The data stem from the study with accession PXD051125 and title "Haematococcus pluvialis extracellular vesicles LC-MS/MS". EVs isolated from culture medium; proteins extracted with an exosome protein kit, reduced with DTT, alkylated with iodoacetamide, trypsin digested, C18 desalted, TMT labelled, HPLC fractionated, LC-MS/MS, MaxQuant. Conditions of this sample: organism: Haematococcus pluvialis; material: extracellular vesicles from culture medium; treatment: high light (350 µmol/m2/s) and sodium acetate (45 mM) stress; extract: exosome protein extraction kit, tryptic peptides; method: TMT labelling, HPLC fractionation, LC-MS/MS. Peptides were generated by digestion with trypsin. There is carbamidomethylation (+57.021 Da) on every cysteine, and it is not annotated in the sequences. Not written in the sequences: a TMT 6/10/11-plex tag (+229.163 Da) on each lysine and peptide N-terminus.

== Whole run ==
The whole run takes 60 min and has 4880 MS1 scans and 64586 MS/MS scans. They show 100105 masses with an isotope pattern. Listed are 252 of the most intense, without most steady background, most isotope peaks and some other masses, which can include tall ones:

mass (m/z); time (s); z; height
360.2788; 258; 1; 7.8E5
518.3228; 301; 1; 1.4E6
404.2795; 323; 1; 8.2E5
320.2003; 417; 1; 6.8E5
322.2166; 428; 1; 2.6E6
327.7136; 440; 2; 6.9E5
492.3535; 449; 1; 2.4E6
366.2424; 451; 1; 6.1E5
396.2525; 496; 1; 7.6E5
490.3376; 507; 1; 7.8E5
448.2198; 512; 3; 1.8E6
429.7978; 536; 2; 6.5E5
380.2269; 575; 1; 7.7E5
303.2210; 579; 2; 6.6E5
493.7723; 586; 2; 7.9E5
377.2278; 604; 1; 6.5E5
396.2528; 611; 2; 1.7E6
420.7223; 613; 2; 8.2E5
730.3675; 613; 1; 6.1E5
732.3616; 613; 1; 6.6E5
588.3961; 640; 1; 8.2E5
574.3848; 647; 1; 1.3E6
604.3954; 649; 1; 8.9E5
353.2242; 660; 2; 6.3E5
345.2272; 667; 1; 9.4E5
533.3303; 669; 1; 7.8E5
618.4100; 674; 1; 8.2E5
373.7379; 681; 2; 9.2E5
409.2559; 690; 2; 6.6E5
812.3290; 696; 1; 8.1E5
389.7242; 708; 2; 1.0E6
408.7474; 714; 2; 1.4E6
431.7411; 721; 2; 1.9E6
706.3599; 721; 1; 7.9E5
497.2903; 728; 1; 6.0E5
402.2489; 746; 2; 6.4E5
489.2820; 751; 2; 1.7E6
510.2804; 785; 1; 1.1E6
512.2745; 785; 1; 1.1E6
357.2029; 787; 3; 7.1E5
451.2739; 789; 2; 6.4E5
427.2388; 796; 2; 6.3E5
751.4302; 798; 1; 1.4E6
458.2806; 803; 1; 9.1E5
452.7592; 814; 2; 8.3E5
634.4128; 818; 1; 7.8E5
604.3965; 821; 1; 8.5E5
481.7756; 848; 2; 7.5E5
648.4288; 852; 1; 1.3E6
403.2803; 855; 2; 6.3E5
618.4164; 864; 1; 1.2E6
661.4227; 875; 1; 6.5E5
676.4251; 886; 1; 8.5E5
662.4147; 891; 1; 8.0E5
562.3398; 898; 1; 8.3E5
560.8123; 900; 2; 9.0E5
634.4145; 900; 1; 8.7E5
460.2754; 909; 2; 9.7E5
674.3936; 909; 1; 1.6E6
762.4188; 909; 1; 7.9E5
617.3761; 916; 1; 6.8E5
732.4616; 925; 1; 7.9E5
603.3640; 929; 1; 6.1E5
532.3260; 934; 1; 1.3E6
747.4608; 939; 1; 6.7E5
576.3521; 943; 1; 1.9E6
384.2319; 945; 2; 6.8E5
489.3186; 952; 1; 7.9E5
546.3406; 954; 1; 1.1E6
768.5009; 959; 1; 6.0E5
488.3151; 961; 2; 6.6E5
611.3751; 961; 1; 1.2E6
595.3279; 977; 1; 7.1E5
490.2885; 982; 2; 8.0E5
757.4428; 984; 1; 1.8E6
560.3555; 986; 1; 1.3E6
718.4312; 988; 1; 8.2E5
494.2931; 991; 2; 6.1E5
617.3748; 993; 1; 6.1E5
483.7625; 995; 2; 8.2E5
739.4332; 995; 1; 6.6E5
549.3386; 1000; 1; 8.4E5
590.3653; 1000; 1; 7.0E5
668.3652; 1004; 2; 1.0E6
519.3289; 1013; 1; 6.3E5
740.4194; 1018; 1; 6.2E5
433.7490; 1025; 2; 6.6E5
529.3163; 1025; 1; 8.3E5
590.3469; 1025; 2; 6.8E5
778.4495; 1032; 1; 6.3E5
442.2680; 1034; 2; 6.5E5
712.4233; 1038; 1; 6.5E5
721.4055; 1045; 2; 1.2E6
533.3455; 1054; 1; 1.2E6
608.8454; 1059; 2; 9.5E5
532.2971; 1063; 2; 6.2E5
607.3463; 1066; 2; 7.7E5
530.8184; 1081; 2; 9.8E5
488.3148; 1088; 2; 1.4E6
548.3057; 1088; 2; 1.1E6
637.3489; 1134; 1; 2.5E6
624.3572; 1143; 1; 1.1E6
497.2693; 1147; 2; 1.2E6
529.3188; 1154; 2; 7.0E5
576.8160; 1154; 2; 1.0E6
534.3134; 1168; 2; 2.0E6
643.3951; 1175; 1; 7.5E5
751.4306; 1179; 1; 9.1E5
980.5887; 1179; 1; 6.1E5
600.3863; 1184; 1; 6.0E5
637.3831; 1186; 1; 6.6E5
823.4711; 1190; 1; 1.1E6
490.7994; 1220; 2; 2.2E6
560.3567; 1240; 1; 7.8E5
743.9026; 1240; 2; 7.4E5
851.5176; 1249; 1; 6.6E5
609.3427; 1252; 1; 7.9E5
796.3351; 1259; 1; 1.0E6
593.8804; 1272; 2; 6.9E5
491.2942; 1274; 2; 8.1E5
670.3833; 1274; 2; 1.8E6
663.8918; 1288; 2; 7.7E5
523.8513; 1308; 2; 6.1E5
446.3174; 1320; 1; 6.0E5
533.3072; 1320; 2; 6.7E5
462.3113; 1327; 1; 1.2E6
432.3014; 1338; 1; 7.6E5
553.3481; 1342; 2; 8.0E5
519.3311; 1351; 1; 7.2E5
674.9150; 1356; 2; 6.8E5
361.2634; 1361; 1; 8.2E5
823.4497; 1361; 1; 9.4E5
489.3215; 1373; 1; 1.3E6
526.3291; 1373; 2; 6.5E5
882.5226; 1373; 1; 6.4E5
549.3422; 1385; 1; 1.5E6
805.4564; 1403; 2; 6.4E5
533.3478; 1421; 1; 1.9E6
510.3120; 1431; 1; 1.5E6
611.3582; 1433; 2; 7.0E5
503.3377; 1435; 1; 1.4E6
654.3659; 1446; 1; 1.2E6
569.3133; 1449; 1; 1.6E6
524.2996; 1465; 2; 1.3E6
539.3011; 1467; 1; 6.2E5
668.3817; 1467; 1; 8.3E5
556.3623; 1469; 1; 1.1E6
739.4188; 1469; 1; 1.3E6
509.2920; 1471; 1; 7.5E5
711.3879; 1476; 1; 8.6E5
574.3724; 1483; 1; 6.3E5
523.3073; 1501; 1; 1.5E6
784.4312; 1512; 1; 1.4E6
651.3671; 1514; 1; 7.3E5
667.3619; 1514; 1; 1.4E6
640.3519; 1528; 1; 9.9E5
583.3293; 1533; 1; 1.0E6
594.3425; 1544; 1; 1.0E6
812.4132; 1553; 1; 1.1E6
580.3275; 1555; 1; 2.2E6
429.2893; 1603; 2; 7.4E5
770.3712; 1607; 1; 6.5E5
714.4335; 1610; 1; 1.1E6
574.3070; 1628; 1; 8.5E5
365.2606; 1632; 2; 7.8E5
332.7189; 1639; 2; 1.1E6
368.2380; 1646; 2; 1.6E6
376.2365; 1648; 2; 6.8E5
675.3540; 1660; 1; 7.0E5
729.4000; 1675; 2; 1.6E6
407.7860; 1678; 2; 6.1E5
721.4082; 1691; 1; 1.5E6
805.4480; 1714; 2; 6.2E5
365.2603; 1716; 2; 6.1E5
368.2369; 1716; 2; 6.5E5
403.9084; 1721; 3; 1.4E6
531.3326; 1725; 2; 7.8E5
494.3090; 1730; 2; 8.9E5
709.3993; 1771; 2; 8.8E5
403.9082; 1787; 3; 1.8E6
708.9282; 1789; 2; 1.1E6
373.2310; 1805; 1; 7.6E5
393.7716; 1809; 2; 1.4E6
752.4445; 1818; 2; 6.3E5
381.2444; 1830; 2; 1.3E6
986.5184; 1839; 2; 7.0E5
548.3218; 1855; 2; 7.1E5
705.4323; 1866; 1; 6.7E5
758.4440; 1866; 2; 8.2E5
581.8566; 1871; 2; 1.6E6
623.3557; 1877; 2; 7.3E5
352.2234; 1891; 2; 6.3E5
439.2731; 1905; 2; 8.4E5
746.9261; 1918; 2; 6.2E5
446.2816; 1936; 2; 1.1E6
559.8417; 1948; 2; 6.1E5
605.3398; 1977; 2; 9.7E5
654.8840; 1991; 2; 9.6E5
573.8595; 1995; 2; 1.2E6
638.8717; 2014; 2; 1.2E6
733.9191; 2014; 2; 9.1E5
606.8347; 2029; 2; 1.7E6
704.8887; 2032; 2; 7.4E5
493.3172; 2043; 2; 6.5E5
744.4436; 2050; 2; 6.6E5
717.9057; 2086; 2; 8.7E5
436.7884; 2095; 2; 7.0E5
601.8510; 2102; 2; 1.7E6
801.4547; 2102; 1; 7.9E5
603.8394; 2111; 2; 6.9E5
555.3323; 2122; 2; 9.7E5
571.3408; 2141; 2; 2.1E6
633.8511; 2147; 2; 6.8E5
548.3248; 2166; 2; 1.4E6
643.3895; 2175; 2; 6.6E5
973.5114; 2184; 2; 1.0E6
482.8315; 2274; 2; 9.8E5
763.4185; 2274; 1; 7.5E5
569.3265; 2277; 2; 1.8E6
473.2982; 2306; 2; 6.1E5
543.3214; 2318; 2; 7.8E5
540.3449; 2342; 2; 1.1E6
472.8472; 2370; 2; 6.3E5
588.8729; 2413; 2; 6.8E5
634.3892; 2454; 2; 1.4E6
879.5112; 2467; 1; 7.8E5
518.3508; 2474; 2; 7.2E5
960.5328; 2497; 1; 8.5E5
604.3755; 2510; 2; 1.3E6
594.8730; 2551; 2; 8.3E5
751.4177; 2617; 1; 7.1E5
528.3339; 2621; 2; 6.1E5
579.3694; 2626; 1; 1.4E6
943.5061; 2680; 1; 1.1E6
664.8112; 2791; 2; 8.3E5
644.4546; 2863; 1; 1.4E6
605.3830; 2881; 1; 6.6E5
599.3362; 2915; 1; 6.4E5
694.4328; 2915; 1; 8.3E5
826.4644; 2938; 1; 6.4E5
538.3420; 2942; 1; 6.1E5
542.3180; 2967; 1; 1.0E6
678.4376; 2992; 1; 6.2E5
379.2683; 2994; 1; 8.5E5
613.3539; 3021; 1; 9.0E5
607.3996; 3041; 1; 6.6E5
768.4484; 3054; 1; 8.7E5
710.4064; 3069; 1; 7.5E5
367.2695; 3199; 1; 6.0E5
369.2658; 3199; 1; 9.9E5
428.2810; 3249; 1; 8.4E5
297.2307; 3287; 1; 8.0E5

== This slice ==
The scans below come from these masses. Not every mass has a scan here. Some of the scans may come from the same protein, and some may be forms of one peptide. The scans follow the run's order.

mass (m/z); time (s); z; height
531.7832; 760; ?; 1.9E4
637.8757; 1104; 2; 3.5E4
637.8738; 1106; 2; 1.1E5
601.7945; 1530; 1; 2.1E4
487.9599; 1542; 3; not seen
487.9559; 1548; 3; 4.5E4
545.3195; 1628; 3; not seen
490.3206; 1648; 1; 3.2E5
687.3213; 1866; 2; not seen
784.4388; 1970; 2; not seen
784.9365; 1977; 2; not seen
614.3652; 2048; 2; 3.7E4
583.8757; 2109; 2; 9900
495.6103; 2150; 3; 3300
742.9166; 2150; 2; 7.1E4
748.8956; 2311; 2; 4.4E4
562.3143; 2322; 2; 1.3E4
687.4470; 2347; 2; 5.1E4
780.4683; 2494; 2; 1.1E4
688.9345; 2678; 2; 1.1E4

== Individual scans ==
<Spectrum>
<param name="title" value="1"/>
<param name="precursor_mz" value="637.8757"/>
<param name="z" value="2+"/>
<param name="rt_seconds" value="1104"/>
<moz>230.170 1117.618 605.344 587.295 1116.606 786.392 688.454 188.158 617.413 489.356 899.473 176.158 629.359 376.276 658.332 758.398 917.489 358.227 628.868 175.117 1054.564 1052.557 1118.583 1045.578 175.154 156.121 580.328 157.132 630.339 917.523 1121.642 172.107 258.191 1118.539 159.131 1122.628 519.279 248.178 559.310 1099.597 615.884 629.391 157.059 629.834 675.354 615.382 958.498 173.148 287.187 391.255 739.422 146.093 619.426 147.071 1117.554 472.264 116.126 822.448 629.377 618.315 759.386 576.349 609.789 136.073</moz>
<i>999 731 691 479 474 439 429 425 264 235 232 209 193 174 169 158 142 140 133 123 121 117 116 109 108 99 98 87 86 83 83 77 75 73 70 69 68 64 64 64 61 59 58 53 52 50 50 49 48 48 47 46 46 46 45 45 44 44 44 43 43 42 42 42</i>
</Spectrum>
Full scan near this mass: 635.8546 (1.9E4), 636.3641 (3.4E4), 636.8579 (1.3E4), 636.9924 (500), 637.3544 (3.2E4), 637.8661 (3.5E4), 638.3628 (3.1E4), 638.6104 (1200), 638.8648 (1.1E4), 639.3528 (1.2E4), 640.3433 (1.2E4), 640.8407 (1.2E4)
Proposed peptide: GANDAQIK
Confidence in the match: secure
Other candidates: n/a
Assignments:
230.170,intact tag
287.187,b_1
358.227,b_2
376.276,y_1
472.264,b_3
489.356,y_2
587.295,b_4
617.413,y_3
628.868,precursor-18^2
629.359,precursor-17^2
630.339,a_5
658.332,b_5
688.454,y_4
758.398,a_6
786.392,b_6
899.473,b_7
917.523,y_6

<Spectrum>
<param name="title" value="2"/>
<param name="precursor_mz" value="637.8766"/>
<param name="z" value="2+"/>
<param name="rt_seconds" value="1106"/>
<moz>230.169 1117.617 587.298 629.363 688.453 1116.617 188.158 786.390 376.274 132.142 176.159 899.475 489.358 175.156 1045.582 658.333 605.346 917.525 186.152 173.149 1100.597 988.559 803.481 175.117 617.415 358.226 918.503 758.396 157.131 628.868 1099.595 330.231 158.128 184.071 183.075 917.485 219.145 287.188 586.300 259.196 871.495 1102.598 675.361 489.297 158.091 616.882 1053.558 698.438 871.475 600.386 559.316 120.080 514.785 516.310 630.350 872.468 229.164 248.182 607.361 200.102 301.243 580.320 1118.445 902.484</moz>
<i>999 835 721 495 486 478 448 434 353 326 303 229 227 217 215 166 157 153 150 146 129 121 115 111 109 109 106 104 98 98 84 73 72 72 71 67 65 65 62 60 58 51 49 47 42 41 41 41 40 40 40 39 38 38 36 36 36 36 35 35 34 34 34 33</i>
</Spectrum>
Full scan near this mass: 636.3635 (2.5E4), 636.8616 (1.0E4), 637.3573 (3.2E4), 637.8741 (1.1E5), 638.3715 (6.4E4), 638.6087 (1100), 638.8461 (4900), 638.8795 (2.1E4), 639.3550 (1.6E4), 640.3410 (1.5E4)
Same precursor as scan 1 and at about the same time. The peaks in common include that scan's b_5, b_6, b_7, y_1, y_2, y_3, y_4 and y_6.
Proposed peptide: GANDAQIK
Confidence in the match: secure
Other candidates: n/a
Assignments:
230.169,intact tag
259.196,a_1
287.188,b_1
330.231,a_2
358.226,b_2
376.274,y_1
489.358,y_2
587.298,b_4
600.386,y_3-17
617.415,y_3
628.868,precursor-18^2
629.363,precursor-17^2
658.333,b_5
688.453,y_4
758.396,a_6
786.390,b_6
803.481,y_5
871.475,a_7
899.475,b_7
917.525,y_6
988.559,y_7

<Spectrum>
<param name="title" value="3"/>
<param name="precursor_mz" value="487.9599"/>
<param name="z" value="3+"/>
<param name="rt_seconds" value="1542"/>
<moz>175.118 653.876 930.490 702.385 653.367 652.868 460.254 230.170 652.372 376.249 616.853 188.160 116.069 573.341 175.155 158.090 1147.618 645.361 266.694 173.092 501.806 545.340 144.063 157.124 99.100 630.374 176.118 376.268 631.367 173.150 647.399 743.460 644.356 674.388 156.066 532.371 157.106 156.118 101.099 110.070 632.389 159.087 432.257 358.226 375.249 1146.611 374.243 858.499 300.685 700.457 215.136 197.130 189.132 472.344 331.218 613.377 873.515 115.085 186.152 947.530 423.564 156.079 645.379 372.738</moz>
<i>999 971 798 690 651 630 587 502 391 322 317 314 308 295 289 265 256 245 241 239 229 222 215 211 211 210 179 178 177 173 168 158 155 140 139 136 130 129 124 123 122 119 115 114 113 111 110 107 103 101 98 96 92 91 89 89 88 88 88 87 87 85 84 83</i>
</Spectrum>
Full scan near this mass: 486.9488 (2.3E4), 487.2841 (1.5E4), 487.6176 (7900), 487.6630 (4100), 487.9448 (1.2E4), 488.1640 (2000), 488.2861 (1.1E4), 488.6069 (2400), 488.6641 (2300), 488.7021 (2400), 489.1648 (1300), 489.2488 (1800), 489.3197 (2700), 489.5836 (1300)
Proposed peptide: TEIELDKR
Confidence in the match: secure
Other candidates: n/a
Assignments:
157.106,y_1-18
158.090,y_1-17
175.118,y_1
230.170,intact tag
266.694,y_2^2
331.218,b_1
432.257,a_2
460.254,b_2
501.806,y_6^2
532.371,y_2
545.340,a_3
573.341,b_3
630.374,y_3-17
647.399,y_3
674.388,a_4
702.385,b_4
743.460,y_4-17
930.490,b_6

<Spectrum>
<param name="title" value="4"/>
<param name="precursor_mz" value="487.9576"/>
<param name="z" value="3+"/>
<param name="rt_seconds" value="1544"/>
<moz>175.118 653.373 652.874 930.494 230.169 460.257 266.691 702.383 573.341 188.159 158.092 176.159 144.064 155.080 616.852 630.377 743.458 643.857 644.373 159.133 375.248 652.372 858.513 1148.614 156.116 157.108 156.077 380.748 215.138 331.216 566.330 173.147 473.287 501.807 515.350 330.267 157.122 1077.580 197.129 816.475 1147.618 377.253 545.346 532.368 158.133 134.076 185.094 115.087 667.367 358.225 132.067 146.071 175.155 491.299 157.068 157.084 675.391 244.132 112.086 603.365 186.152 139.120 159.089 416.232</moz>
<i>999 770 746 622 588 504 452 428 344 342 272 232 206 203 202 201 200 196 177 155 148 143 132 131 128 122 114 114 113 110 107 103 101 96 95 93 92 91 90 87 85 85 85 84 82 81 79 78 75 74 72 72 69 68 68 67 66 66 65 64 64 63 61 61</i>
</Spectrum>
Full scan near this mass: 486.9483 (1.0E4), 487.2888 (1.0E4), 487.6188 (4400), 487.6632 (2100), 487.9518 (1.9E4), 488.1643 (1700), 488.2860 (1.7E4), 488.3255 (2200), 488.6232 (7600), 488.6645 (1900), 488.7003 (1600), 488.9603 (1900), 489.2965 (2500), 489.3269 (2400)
The same precursor as scan 3 and at about the same time. The peaks in common include scan 3's b_2, b_3, b_4, b_6, y_1, y_2, y_2^2 and y_6^2.
Proposed peptide: TEIELDKR
Confidence in the match: secure
Other candidates: n/a
Assignments:
112.086,Imm-R-17
157.108,y_1-18
158.092,y_1-17
175.118,y_1
230.169,intact tag
266.691,y_2^2
331.216,b_1
380.748,y_4^2
460.257,b_2
473.287,DK internal
501.807,y_6^2
515.350,y_2-17
532.368,y_2
545.346,a_3
566.330,y_7^2
573.341,b_3
630.377,y_3-17
644.373,b_7^2
702.383,b_4
743.458,y_4-17
930.494,b_6

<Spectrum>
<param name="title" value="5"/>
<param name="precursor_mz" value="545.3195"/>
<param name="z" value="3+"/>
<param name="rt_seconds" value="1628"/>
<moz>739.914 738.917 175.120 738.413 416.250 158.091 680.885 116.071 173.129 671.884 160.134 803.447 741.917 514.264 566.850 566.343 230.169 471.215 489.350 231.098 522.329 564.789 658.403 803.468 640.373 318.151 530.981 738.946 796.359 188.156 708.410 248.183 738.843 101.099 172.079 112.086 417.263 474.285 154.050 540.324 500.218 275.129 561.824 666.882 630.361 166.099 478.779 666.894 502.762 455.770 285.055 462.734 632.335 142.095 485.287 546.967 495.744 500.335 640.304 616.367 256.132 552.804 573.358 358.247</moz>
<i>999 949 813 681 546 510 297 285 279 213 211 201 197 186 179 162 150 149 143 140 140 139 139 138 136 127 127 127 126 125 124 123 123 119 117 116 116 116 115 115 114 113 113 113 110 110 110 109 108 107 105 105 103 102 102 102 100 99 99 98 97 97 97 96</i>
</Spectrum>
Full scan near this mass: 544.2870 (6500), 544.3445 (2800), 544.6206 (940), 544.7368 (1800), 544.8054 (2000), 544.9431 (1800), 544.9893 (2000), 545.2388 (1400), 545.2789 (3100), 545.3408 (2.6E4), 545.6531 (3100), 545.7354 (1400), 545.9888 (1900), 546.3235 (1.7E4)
Proposed peptide: EKDVLSETVR
Confidence in the match: probable
Other candidates: n/a
Assignments:
112.086,Imm-R-17
158.091,y_1-17
175.120,y_1
230.169,intact tag
416.250,b_3^2
522.329,b_5^2
630.361,b_7^2
671.884,b_8-18^2
680.885,b_8^2
803.468,y_7

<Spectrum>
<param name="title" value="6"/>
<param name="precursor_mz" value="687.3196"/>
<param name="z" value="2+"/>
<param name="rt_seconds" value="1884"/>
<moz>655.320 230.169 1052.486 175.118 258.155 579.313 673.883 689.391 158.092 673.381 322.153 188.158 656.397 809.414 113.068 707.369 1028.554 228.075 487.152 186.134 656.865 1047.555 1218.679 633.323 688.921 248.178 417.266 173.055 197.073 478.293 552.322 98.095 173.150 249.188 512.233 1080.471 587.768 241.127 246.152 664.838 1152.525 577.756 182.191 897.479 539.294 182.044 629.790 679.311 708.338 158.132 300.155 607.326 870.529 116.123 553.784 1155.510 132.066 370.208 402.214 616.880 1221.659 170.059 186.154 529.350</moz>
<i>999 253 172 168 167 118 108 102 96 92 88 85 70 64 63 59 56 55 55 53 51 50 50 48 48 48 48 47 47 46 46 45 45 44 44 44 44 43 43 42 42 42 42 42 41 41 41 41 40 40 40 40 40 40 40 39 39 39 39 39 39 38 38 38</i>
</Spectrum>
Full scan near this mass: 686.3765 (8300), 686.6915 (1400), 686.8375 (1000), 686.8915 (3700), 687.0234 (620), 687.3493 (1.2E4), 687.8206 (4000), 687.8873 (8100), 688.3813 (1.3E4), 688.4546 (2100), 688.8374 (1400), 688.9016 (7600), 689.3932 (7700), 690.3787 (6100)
Proposed peptide: no reliable match

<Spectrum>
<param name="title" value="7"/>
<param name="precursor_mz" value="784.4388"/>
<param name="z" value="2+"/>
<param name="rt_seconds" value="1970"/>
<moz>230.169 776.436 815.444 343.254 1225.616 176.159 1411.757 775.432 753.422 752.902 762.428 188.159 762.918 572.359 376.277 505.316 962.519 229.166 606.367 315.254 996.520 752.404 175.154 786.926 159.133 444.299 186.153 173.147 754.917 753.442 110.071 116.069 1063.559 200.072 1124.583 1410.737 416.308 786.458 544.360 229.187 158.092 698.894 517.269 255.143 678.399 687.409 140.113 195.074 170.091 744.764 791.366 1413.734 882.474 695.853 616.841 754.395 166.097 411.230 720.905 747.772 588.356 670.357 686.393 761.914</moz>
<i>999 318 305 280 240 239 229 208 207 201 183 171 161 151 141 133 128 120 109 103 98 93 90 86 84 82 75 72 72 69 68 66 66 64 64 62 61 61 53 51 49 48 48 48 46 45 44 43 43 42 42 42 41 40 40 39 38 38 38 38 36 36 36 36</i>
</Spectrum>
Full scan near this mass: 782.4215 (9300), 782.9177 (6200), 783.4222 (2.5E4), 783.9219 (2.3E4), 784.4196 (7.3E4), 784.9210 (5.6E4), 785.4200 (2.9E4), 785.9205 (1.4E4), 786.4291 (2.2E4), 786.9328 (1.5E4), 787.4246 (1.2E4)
Proposed peptide: ITQNEFTEK
Confidence in the match: secure
Other candidates: n/a
Assignments:
230.169,intact tag
315.254,a_1
343.254,b_1
376.277,y_1
416.308,a_2
444.299,b_2
505.316,y_2
544.360,a_3
572.359,b_3
588.356,y_3-18
606.367,y_3
686.393,b_4
753.442,y_4
775.432,precursor-18^2
815.444,b_5
882.474,y_5
962.519,b_6
996.520,y_6
1063.559,b_7
1124.583,y_7
1225.616,y_8

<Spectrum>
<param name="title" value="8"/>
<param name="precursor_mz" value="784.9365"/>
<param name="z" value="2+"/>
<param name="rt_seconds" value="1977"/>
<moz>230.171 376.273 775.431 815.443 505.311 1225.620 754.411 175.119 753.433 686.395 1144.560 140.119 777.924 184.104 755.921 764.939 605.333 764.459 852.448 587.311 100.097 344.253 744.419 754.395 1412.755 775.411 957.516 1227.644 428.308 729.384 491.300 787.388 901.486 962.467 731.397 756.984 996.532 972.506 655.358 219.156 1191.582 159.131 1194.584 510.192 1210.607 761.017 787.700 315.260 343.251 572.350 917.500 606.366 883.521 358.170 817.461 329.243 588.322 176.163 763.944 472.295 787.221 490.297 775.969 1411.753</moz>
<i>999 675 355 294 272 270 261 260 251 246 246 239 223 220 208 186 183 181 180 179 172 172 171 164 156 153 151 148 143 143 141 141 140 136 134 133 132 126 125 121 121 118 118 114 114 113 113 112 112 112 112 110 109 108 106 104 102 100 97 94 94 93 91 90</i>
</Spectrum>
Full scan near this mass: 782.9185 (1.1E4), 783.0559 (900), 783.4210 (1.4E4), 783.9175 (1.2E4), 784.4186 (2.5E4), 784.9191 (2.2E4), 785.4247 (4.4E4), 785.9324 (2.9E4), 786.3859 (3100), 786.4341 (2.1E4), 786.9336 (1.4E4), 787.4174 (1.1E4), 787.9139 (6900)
Proposed peptide: ITQNEFTEK at M+1
Confidence in the match: secure
Other candidates: n/a
Assignments:
230.171,intact tag
315.260,a_1
343.251,b_1
376.273,y_1
505.311,y_2
572.350,b_3
606.366,y_3
686.395,b_4
753.433,y_4
775.431,precursor-18^2
815.443,b_5
996.532,y_6
1225.620,y_8

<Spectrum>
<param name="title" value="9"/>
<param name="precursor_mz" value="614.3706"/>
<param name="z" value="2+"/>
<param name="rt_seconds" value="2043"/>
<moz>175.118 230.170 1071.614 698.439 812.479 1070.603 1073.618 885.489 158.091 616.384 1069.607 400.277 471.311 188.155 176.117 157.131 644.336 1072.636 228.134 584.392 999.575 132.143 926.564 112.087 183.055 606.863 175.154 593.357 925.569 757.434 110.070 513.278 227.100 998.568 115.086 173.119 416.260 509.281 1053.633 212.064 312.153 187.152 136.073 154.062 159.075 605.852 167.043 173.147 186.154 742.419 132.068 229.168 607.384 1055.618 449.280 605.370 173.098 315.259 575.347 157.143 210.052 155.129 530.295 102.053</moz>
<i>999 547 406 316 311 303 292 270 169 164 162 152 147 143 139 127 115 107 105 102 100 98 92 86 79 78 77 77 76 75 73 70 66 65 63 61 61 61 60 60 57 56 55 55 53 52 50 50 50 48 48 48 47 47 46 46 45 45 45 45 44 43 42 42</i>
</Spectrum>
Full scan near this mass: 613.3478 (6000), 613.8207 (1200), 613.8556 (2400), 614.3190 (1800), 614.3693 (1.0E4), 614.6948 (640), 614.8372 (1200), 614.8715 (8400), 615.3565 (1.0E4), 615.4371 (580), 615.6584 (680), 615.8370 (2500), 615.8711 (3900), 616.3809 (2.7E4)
Proposed peptide: LGALNNLQR
Confidence in the match: secure
Other candidates: n/a
Assignments:
112.087,Imm-R-17
158.091,y_1-17
175.118,y_1
228.134,LN internal
230.170,intact tag
315.259,a_1
400.277,b_2
416.260,y_3
471.311,b_3
513.278,y_4-17
530.295,y_4
584.392,b_4
605.370,precursor-18^2
605.852,precursor-17^2
644.336,y_5
698.439,b_5
757.434,y_6
812.479,b_6
885.489,y_8
925.569,b_7
1053.633,b_8

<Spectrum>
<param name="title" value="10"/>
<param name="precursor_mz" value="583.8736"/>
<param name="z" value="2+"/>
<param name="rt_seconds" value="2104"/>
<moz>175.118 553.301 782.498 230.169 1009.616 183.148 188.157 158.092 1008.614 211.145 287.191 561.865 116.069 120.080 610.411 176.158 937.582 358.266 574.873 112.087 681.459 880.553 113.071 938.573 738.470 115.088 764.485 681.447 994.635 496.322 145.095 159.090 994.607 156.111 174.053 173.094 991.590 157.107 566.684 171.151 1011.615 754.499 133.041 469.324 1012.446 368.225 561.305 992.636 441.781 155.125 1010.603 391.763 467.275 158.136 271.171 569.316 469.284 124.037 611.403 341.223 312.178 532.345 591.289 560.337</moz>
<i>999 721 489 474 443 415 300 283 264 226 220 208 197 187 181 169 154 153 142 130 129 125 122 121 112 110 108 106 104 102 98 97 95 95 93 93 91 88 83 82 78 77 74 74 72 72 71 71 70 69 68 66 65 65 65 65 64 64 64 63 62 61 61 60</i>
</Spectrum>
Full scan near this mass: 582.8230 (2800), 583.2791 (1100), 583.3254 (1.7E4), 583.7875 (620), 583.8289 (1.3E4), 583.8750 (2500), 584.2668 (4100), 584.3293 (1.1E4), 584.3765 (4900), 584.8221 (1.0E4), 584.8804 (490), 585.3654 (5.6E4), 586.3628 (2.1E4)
Proposed peptide: GPLIATPIR
Confidence in the match: probable
Other candidates: n/a
Assignments:
112.087,Imm-R-17
157.107,y_1-18
158.092,y_1-17
175.118,y_1
230.169,intact tag
271.171,y_2-17
287.191,b_1
368.225,y_3-17
469.284,y_4-17
574.873,precursor-18^2
610.411,b_4
681.447,b_5
754.499,a_6
764.485,b_6-18
782.498,b_6
880.553,y_8
992.636,b_8

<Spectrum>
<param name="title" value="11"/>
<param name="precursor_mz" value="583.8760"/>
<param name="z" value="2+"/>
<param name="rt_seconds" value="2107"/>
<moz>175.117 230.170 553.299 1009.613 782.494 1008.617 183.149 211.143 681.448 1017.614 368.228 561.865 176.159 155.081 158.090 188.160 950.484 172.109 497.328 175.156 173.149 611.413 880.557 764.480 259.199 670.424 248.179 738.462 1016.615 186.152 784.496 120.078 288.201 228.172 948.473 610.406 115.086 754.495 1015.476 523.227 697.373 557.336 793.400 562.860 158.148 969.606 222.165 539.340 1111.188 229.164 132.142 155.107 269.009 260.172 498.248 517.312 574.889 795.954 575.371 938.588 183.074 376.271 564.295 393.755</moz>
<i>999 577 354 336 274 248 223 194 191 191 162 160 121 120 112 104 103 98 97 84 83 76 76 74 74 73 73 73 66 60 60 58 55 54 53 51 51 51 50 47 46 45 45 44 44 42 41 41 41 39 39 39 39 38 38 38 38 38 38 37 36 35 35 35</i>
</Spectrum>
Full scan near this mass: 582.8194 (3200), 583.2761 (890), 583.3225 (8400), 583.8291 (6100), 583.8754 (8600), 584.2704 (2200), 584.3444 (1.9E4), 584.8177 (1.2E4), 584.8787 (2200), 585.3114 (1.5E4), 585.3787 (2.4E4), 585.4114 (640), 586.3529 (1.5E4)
Same precursor as scan 10 and at about the same time. The peaks in common include scan 10's b_4, b_5, b_6, y_1 and y_8.
Proposed peptide: GPLIATPIR
Confidence in the match: secure
Other candidates: n/a
Assignments:
158.090,y_1-17
175.117,y_1
230.170,intact tag
259.199,a_1
288.201,y_2
368.228,y_3-17
497.328,b_3
557.336,y_5
575.371,precursor-17^2
610.406,b_4
670.424,y_6
681.448,b_5
754.495,a_6
764.480,b_6-18
782.494,b_6
880.557,y_8

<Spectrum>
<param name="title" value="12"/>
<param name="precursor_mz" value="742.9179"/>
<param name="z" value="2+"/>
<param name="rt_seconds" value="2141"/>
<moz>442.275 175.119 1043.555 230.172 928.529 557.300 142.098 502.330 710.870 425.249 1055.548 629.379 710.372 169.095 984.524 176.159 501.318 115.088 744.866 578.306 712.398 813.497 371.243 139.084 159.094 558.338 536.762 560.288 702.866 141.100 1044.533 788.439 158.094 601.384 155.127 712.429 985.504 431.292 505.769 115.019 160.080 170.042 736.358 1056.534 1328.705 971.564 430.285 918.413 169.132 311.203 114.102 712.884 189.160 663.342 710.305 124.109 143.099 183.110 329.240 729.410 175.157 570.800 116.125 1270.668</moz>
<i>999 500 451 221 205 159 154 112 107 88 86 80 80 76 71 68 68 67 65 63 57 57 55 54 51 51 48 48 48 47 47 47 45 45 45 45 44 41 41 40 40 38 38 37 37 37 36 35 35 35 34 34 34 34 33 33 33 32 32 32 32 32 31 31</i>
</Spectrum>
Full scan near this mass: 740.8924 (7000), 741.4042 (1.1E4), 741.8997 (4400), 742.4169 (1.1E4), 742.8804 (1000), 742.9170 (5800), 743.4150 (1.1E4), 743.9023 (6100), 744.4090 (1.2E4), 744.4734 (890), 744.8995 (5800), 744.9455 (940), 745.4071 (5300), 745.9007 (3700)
Proposed peptide: SIAGALADDPAVR
Confidence in the match: secure
Other candidates: n/a
Assignments:
141.100,PA-28 internal
158.094,y_1-17
169.095,PA internal
175.119,y_1
425.249,y_4-17
430.285,b_2
442.275,y_4
501.318,b_3
557.300,y_5
558.338,b_4
601.384,a_5
629.379,b_5
813.497,b_7
928.529,b_8
984.524,y_10
1043.555,b_9
1055.548,y_11

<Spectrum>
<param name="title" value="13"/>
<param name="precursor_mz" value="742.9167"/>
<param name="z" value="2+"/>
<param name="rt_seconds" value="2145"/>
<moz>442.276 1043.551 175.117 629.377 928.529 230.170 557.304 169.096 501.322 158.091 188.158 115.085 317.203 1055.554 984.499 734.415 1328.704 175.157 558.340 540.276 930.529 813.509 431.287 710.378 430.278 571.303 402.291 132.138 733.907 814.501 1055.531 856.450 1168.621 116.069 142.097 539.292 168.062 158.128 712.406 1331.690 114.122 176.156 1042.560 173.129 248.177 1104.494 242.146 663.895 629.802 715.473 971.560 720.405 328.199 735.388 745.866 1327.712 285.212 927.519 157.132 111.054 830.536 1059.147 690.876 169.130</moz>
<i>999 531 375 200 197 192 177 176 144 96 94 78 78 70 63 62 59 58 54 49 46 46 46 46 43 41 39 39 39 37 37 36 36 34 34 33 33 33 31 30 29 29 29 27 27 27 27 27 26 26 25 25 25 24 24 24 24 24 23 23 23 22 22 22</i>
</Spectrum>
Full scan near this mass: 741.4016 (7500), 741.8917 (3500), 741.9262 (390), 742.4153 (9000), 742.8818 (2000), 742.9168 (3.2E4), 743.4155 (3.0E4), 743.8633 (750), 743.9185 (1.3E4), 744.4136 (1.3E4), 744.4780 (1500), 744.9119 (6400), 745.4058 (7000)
Same precursor as scan 12 and at about the same time. The peaks in common include scan 12's b_5, b_7, b_8, b_9, y_1, y_4, y_5 and y_11.
Proposed peptide: SIAGALADDPAVR
Confidence in the match: secure
Other candidates: n/a
Assignments:
158.091,y_1-17
169.096,PA internal
175.117,y_1
230.170,intact tag
317.203,b_1
328.199,y_3-17
402.291,a_2
442.276,y_4
501.322,b_3
539.292,y_5-18
540.276,y_5-17
557.304,y_5
558.340,b_4
629.377,b_5
733.907,precursor-18^2
734.415,precursor-17^2
813.509,b_7
856.450,y_8
928.529,b_8
984.499,y_10
1043.551,b_9
1055.554,y_11
1168.621,y_12

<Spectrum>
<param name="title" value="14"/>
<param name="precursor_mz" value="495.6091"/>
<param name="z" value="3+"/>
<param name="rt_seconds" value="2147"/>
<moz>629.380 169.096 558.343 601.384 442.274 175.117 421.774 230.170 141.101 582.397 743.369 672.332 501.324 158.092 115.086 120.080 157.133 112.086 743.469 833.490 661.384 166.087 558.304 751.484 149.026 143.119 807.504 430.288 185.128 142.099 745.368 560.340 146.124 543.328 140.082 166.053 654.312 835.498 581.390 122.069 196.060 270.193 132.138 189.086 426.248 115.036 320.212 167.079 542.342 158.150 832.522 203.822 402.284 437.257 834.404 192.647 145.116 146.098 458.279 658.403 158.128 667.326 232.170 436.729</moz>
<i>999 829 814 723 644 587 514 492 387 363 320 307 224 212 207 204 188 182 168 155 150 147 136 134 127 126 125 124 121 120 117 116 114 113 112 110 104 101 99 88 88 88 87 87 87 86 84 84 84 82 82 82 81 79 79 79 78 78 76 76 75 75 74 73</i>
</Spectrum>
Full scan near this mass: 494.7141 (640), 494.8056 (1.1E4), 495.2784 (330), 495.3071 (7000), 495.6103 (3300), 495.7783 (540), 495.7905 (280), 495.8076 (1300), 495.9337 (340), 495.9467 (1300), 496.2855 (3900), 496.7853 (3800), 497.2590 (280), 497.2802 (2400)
Same neutral mass as scan 13, at another charge and at about the same time. The peaks in common include that scan's b_3, b_4, b_5, y_1 and y_4.
Proposed peptide: SIAGALADDPAVR
Confidence in the match: probable
Other candidates: n/a
Assignments:
112.086,Imm-R-17
158.092,y_1-17
175.117,y_1
230.170,intact tag
402.284,a_2
430.288,b_2
442.274,y_4
501.324,b_3
558.343,b_4
601.384,a_5
629.380,b_5
654.312,y_6-18
672.332,y_6
743.369,y_7

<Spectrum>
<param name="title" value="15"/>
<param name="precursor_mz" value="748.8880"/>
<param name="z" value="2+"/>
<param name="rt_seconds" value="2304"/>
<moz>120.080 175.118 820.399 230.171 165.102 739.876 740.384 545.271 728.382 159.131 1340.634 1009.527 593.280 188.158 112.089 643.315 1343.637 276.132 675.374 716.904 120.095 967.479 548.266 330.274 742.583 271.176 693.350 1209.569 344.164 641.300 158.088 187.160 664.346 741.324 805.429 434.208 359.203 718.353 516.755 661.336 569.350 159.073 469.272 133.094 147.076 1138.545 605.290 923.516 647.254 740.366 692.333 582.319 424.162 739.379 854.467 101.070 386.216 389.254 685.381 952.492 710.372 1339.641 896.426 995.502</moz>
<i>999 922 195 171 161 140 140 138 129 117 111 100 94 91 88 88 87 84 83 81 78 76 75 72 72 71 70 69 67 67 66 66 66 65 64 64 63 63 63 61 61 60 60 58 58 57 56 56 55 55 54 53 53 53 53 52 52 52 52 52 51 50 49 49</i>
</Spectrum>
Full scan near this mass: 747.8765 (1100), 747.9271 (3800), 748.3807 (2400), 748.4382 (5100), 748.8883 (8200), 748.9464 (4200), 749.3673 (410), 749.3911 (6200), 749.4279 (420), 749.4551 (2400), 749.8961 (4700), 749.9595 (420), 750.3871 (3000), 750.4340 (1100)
Proposed peptide: EEGFQFQNLR
Confidence in the match: secure
Other candidates: n/a
Assignments:
101.070,Imm-Q
120.080,Imm-F
175.118,y_1
230.171,intact tag
271.176,y_2-17
276.132,FQ internal
545.271,b_3
664.346,a_4
692.333,b_4
739.876,precursor-18^2
740.384,precursor-17^2
805.429,y_6
820.399,b_5
952.492,y_7
967.479,b_6
1009.527,y_8
1138.545,y_9
1209.569,b_8

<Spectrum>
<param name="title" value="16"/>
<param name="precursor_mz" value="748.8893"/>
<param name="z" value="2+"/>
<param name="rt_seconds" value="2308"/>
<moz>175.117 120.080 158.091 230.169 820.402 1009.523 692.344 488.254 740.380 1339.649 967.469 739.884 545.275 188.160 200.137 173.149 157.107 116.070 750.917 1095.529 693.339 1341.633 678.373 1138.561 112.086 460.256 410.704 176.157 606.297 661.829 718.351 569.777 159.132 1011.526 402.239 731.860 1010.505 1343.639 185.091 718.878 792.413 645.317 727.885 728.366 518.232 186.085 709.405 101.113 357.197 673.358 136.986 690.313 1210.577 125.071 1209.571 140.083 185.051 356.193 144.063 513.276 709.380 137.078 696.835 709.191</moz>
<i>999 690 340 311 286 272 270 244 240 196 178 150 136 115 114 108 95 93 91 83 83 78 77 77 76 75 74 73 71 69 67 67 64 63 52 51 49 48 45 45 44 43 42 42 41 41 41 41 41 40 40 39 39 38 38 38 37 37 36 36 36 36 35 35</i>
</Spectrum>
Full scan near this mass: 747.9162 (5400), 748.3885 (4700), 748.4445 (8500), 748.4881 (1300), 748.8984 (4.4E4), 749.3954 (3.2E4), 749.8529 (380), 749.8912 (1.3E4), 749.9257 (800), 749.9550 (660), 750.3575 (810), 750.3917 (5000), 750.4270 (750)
Same precursor as scan 15 and at about the same time. The peaks in common include that scan's b_3, b_4, b_5, b_6, b_8, y_1, y_8 and y_9.
Proposed peptide: EEGFQFQNLR
Confidence in the match: secure
Other candidates: n/a
Assignments:
112.086,Imm-R-17
120.080,Imm-F
157.107,y_1-18
158.091,y_1-17
175.117,y_1
230.169,intact tag
356.193,QNL internal
460.256,a_2
488.254,b_2
513.276,y_4-17
518.232,QFQN internal
545.275,b_3
692.344,b_4
739.884,precursor-18^2
740.380,precursor-17^2
820.402,b_5
967.469,b_6
1009.523,y_8
1095.529,b_7
1138.561,y_9
1209.571,b_8
1210.577,b_8 M+1

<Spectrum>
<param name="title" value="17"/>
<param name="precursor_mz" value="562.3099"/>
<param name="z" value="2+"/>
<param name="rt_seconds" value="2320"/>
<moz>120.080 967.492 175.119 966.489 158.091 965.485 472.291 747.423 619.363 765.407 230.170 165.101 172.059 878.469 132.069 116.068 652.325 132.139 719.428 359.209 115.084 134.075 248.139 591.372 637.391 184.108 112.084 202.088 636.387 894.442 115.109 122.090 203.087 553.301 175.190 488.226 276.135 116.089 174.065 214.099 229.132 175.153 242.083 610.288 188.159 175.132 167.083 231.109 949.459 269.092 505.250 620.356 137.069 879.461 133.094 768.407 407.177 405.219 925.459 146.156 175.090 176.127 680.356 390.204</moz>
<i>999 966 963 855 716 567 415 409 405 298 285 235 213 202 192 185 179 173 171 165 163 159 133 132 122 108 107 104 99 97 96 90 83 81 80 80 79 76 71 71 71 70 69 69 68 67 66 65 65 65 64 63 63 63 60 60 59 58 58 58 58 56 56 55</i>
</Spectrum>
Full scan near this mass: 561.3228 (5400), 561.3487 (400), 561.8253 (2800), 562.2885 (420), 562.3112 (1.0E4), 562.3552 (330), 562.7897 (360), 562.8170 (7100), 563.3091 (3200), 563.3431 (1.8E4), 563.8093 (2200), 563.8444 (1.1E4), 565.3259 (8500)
Proposed peptide: ELFQMAR
Confidence in the match: secure
Other candidates: n/a
Assignments:
120.080,Imm-F
158.091,y_1-17
175.090,MA-28 internal
175.119,y_1
203.087,MA internal
229.132,y_2-17
230.170,intact tag
248.139,FQ-28 internal
276.135,FQ internal
359.209,b_1
407.177,FQM internal
472.291,b_2
488.226,y_4-17
505.250,y_4
553.301,precursor-18^2
591.372,a_3
619.363,b_3
652.325,y_5
719.428,a_4
747.423,b_4
765.407,y_6
878.469,b_5

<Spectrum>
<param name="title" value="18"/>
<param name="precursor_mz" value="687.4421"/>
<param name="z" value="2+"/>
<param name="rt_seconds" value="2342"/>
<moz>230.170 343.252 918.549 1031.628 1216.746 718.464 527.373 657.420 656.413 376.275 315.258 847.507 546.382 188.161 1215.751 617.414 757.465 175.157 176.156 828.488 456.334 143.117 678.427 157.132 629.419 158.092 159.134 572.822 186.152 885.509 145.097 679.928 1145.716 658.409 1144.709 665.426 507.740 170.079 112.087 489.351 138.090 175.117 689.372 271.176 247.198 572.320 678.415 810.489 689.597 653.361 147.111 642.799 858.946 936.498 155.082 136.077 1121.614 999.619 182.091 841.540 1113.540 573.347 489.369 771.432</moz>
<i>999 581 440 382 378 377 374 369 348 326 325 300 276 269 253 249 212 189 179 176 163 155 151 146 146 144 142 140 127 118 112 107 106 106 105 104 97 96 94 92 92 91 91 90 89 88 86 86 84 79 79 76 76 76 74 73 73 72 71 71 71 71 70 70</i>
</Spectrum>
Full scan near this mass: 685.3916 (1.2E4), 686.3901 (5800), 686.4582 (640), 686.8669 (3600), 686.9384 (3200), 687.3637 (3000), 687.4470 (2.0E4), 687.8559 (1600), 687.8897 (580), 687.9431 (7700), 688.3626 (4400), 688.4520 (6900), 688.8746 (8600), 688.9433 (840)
Proposed peptide: IIAETAGLK
Confidence in the match: secure
Other candidates: n/a
Assignments:
230.170,intact tag
315.258,a_1
343.252,b_1
376.275,y_1
456.334,b_2
489.351,y_2
527.373,b_3
546.382,y_3
617.414,y_4
656.413,b_4
678.427,precursor-18^2
718.464,y_5
757.465,b_5
810.489,b_6-18
828.488,b_6
847.507,y_6
885.509,b_7
918.549,y_7
1031.628,y_8

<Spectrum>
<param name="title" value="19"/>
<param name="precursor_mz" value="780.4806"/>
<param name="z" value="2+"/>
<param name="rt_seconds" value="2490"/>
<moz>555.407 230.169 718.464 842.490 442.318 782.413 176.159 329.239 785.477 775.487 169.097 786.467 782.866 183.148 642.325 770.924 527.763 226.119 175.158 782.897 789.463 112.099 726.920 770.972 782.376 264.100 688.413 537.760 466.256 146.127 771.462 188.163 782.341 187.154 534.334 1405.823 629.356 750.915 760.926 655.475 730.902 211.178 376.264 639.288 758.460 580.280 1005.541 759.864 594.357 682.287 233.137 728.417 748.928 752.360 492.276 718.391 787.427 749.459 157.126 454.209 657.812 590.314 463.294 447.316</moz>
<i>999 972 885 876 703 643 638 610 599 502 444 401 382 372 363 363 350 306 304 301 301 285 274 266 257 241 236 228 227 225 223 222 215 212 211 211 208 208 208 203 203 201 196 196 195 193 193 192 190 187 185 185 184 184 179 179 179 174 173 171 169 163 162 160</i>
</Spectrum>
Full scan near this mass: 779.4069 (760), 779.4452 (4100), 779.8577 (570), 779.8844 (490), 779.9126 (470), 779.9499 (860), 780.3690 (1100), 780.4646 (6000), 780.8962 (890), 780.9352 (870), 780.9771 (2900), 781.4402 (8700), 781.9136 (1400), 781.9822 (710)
Proposed peptide: VLLYGPPGTGK
Confidence in the match: secure
Other candidates: n/a
Assignments:
230.169,intact tag
329.239,b_1
442.318,b_2
534.334,y_3
555.407,b_3
688.413,y_5
718.464,b_4
771.462,precursor-18^2
775.487,b_5
785.477,y_6
842.490,y_7
1005.541,y_8

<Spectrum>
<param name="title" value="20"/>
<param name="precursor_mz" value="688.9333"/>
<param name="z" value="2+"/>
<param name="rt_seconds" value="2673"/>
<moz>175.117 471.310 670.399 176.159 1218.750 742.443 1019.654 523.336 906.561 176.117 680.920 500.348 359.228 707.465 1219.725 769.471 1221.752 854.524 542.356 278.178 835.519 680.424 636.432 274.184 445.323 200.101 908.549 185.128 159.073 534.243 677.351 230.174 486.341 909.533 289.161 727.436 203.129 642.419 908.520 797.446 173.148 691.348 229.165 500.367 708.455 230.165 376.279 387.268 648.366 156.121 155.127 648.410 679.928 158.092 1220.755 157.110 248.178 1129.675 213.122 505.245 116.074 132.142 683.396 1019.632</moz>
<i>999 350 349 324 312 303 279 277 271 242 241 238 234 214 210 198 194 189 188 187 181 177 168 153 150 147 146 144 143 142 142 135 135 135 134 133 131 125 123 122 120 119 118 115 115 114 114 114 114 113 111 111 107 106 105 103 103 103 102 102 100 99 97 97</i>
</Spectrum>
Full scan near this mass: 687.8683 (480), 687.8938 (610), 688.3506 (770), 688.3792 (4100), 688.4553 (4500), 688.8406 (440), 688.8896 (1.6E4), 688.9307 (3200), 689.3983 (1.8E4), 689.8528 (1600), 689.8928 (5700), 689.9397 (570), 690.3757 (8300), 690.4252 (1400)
Proposed peptide: QLAQALFK
Confidence in the match: secure
Other candidates: n/a
Assignments:
376.279,y_1
471.310,b_2
523.336,y_2
542.356,b_3
636.432,y_3
670.399,b_4
679.928,precursor-18^2
680.424,precursor-17^2
680.920,precursor-17^2 M+1
707.465,y_4
835.519,y_5
854.524,b_6
906.561,y_6
1019.654,y_7

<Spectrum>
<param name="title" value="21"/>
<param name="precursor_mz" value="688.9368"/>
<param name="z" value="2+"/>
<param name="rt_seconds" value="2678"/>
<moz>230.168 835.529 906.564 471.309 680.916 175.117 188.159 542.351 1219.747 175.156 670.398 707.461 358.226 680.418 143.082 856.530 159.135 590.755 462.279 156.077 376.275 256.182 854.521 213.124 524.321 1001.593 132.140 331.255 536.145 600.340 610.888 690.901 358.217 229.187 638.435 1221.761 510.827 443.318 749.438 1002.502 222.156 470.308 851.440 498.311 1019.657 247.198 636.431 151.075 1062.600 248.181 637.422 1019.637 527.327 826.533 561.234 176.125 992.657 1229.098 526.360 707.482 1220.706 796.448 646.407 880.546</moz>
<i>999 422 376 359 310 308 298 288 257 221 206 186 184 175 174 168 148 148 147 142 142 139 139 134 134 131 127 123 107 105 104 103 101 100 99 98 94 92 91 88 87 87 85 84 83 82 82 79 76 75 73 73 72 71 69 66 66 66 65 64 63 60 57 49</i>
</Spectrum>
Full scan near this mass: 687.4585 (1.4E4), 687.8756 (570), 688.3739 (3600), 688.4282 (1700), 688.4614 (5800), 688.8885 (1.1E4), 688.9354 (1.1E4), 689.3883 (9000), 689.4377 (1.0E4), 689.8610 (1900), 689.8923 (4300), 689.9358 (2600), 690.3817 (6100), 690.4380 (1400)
The same precursor as scan 20 and at about the same time. Shared peaks include scan 20's b_4, b_6, y_1, y_3, y_4, y_5, y_6 and y_7.
Proposed peptide: QLAQALFK
Confidence in the match: secure
Other candidates: n/a
Assignments:
230.168,intact tag
358.226,b_1
376.275,y_1
443.318,a_2
471.309,b_2
542.351,b_3
636.431,y_3
670.398,b_4
680.418,precursor-17^2
707.461,y_4
826.533,a_6
835.529,y_5
854.521,b_6
906.564,y_6
1001.593,b_7
1019.637,y_7

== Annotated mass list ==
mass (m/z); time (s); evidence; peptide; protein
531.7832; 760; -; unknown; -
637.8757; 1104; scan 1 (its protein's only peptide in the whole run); GANDAQIK; J domain-containing protein (A0A699ZV71) (rests on one peptide)
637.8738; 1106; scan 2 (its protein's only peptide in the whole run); GANDAQIK; J domain-containing protein (A0A699ZV71) (rests on one peptide)
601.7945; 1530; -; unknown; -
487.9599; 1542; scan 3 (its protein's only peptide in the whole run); TEIELDKR; Uncharacterized protein (A0A699ZUF6) (rests on one peptide)
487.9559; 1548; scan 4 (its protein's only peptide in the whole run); TEIELDKR; Uncharacterized protein (A0A699ZUF6) (rests on one peptide)
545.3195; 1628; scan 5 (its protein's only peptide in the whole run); EKDVLSETVR; Lon N-terminal domain-containing protein (A0A699YKT5) (rests on one peptide)
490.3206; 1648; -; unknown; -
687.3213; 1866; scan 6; unknown; -
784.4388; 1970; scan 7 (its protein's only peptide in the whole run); ITQNEFTEK; ClpB chaperone, Hsp100 family (A0A6A0A008) (rests on one peptide)
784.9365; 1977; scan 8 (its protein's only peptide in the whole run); ITQNEFTEK at M+1; ClpB chaperone, Hsp100 family (A0A6A0A008) (rests on one peptide)
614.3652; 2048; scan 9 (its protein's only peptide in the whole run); LGALNNLQR; Uncharacterized protein (A0A6A0A8Y2) (rests on one peptide)
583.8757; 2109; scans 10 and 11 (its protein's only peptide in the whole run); GPLIATPIR; uroporphyrinogen decarboxylase (A0A699YPN7) (rests on one peptide)
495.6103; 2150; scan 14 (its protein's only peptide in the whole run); SIAGALADDPAVR; Uncharacterized protein (A0A6A0A6F2) (rests on one peptide)
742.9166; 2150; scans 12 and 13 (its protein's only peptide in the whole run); SIAGALADDPAVR; Uncharacterized protein (A0A6A0A6F2) (rests on one peptide)
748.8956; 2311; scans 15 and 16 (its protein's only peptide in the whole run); EEGFQFQNLR; (2Fe-2S)-binding protein (A0A699ZL47) (rests on one peptide)
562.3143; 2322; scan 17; ELFQMAR; Regulatory particle triple-A ATPase subunit 1 (A0A6A0A276)
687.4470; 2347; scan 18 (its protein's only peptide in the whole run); IIAETAGLK; Glycerol-3-phosphate acyltransferase (A0A699YQM0) (rests on one peptide)
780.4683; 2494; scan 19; VLLYGPPGTGK; Regulatory particle triple-A ATPase subunit 1 (A0A6A0A276)
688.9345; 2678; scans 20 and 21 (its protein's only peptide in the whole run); QLAQALFK; Qa-SNARE protein, Tlg2/syntaxin16-family (A0A699YZF9) (rests on one peptide)

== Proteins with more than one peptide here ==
- Scans 17 and 19: 2 peptides of Regulatory particle triple-A ATPase subunit 1 (HaLaN_24224, A0A6A0A276, Haematococcus lacustris). These scans cover residues 50-60 and 97-103 of its 340 residues.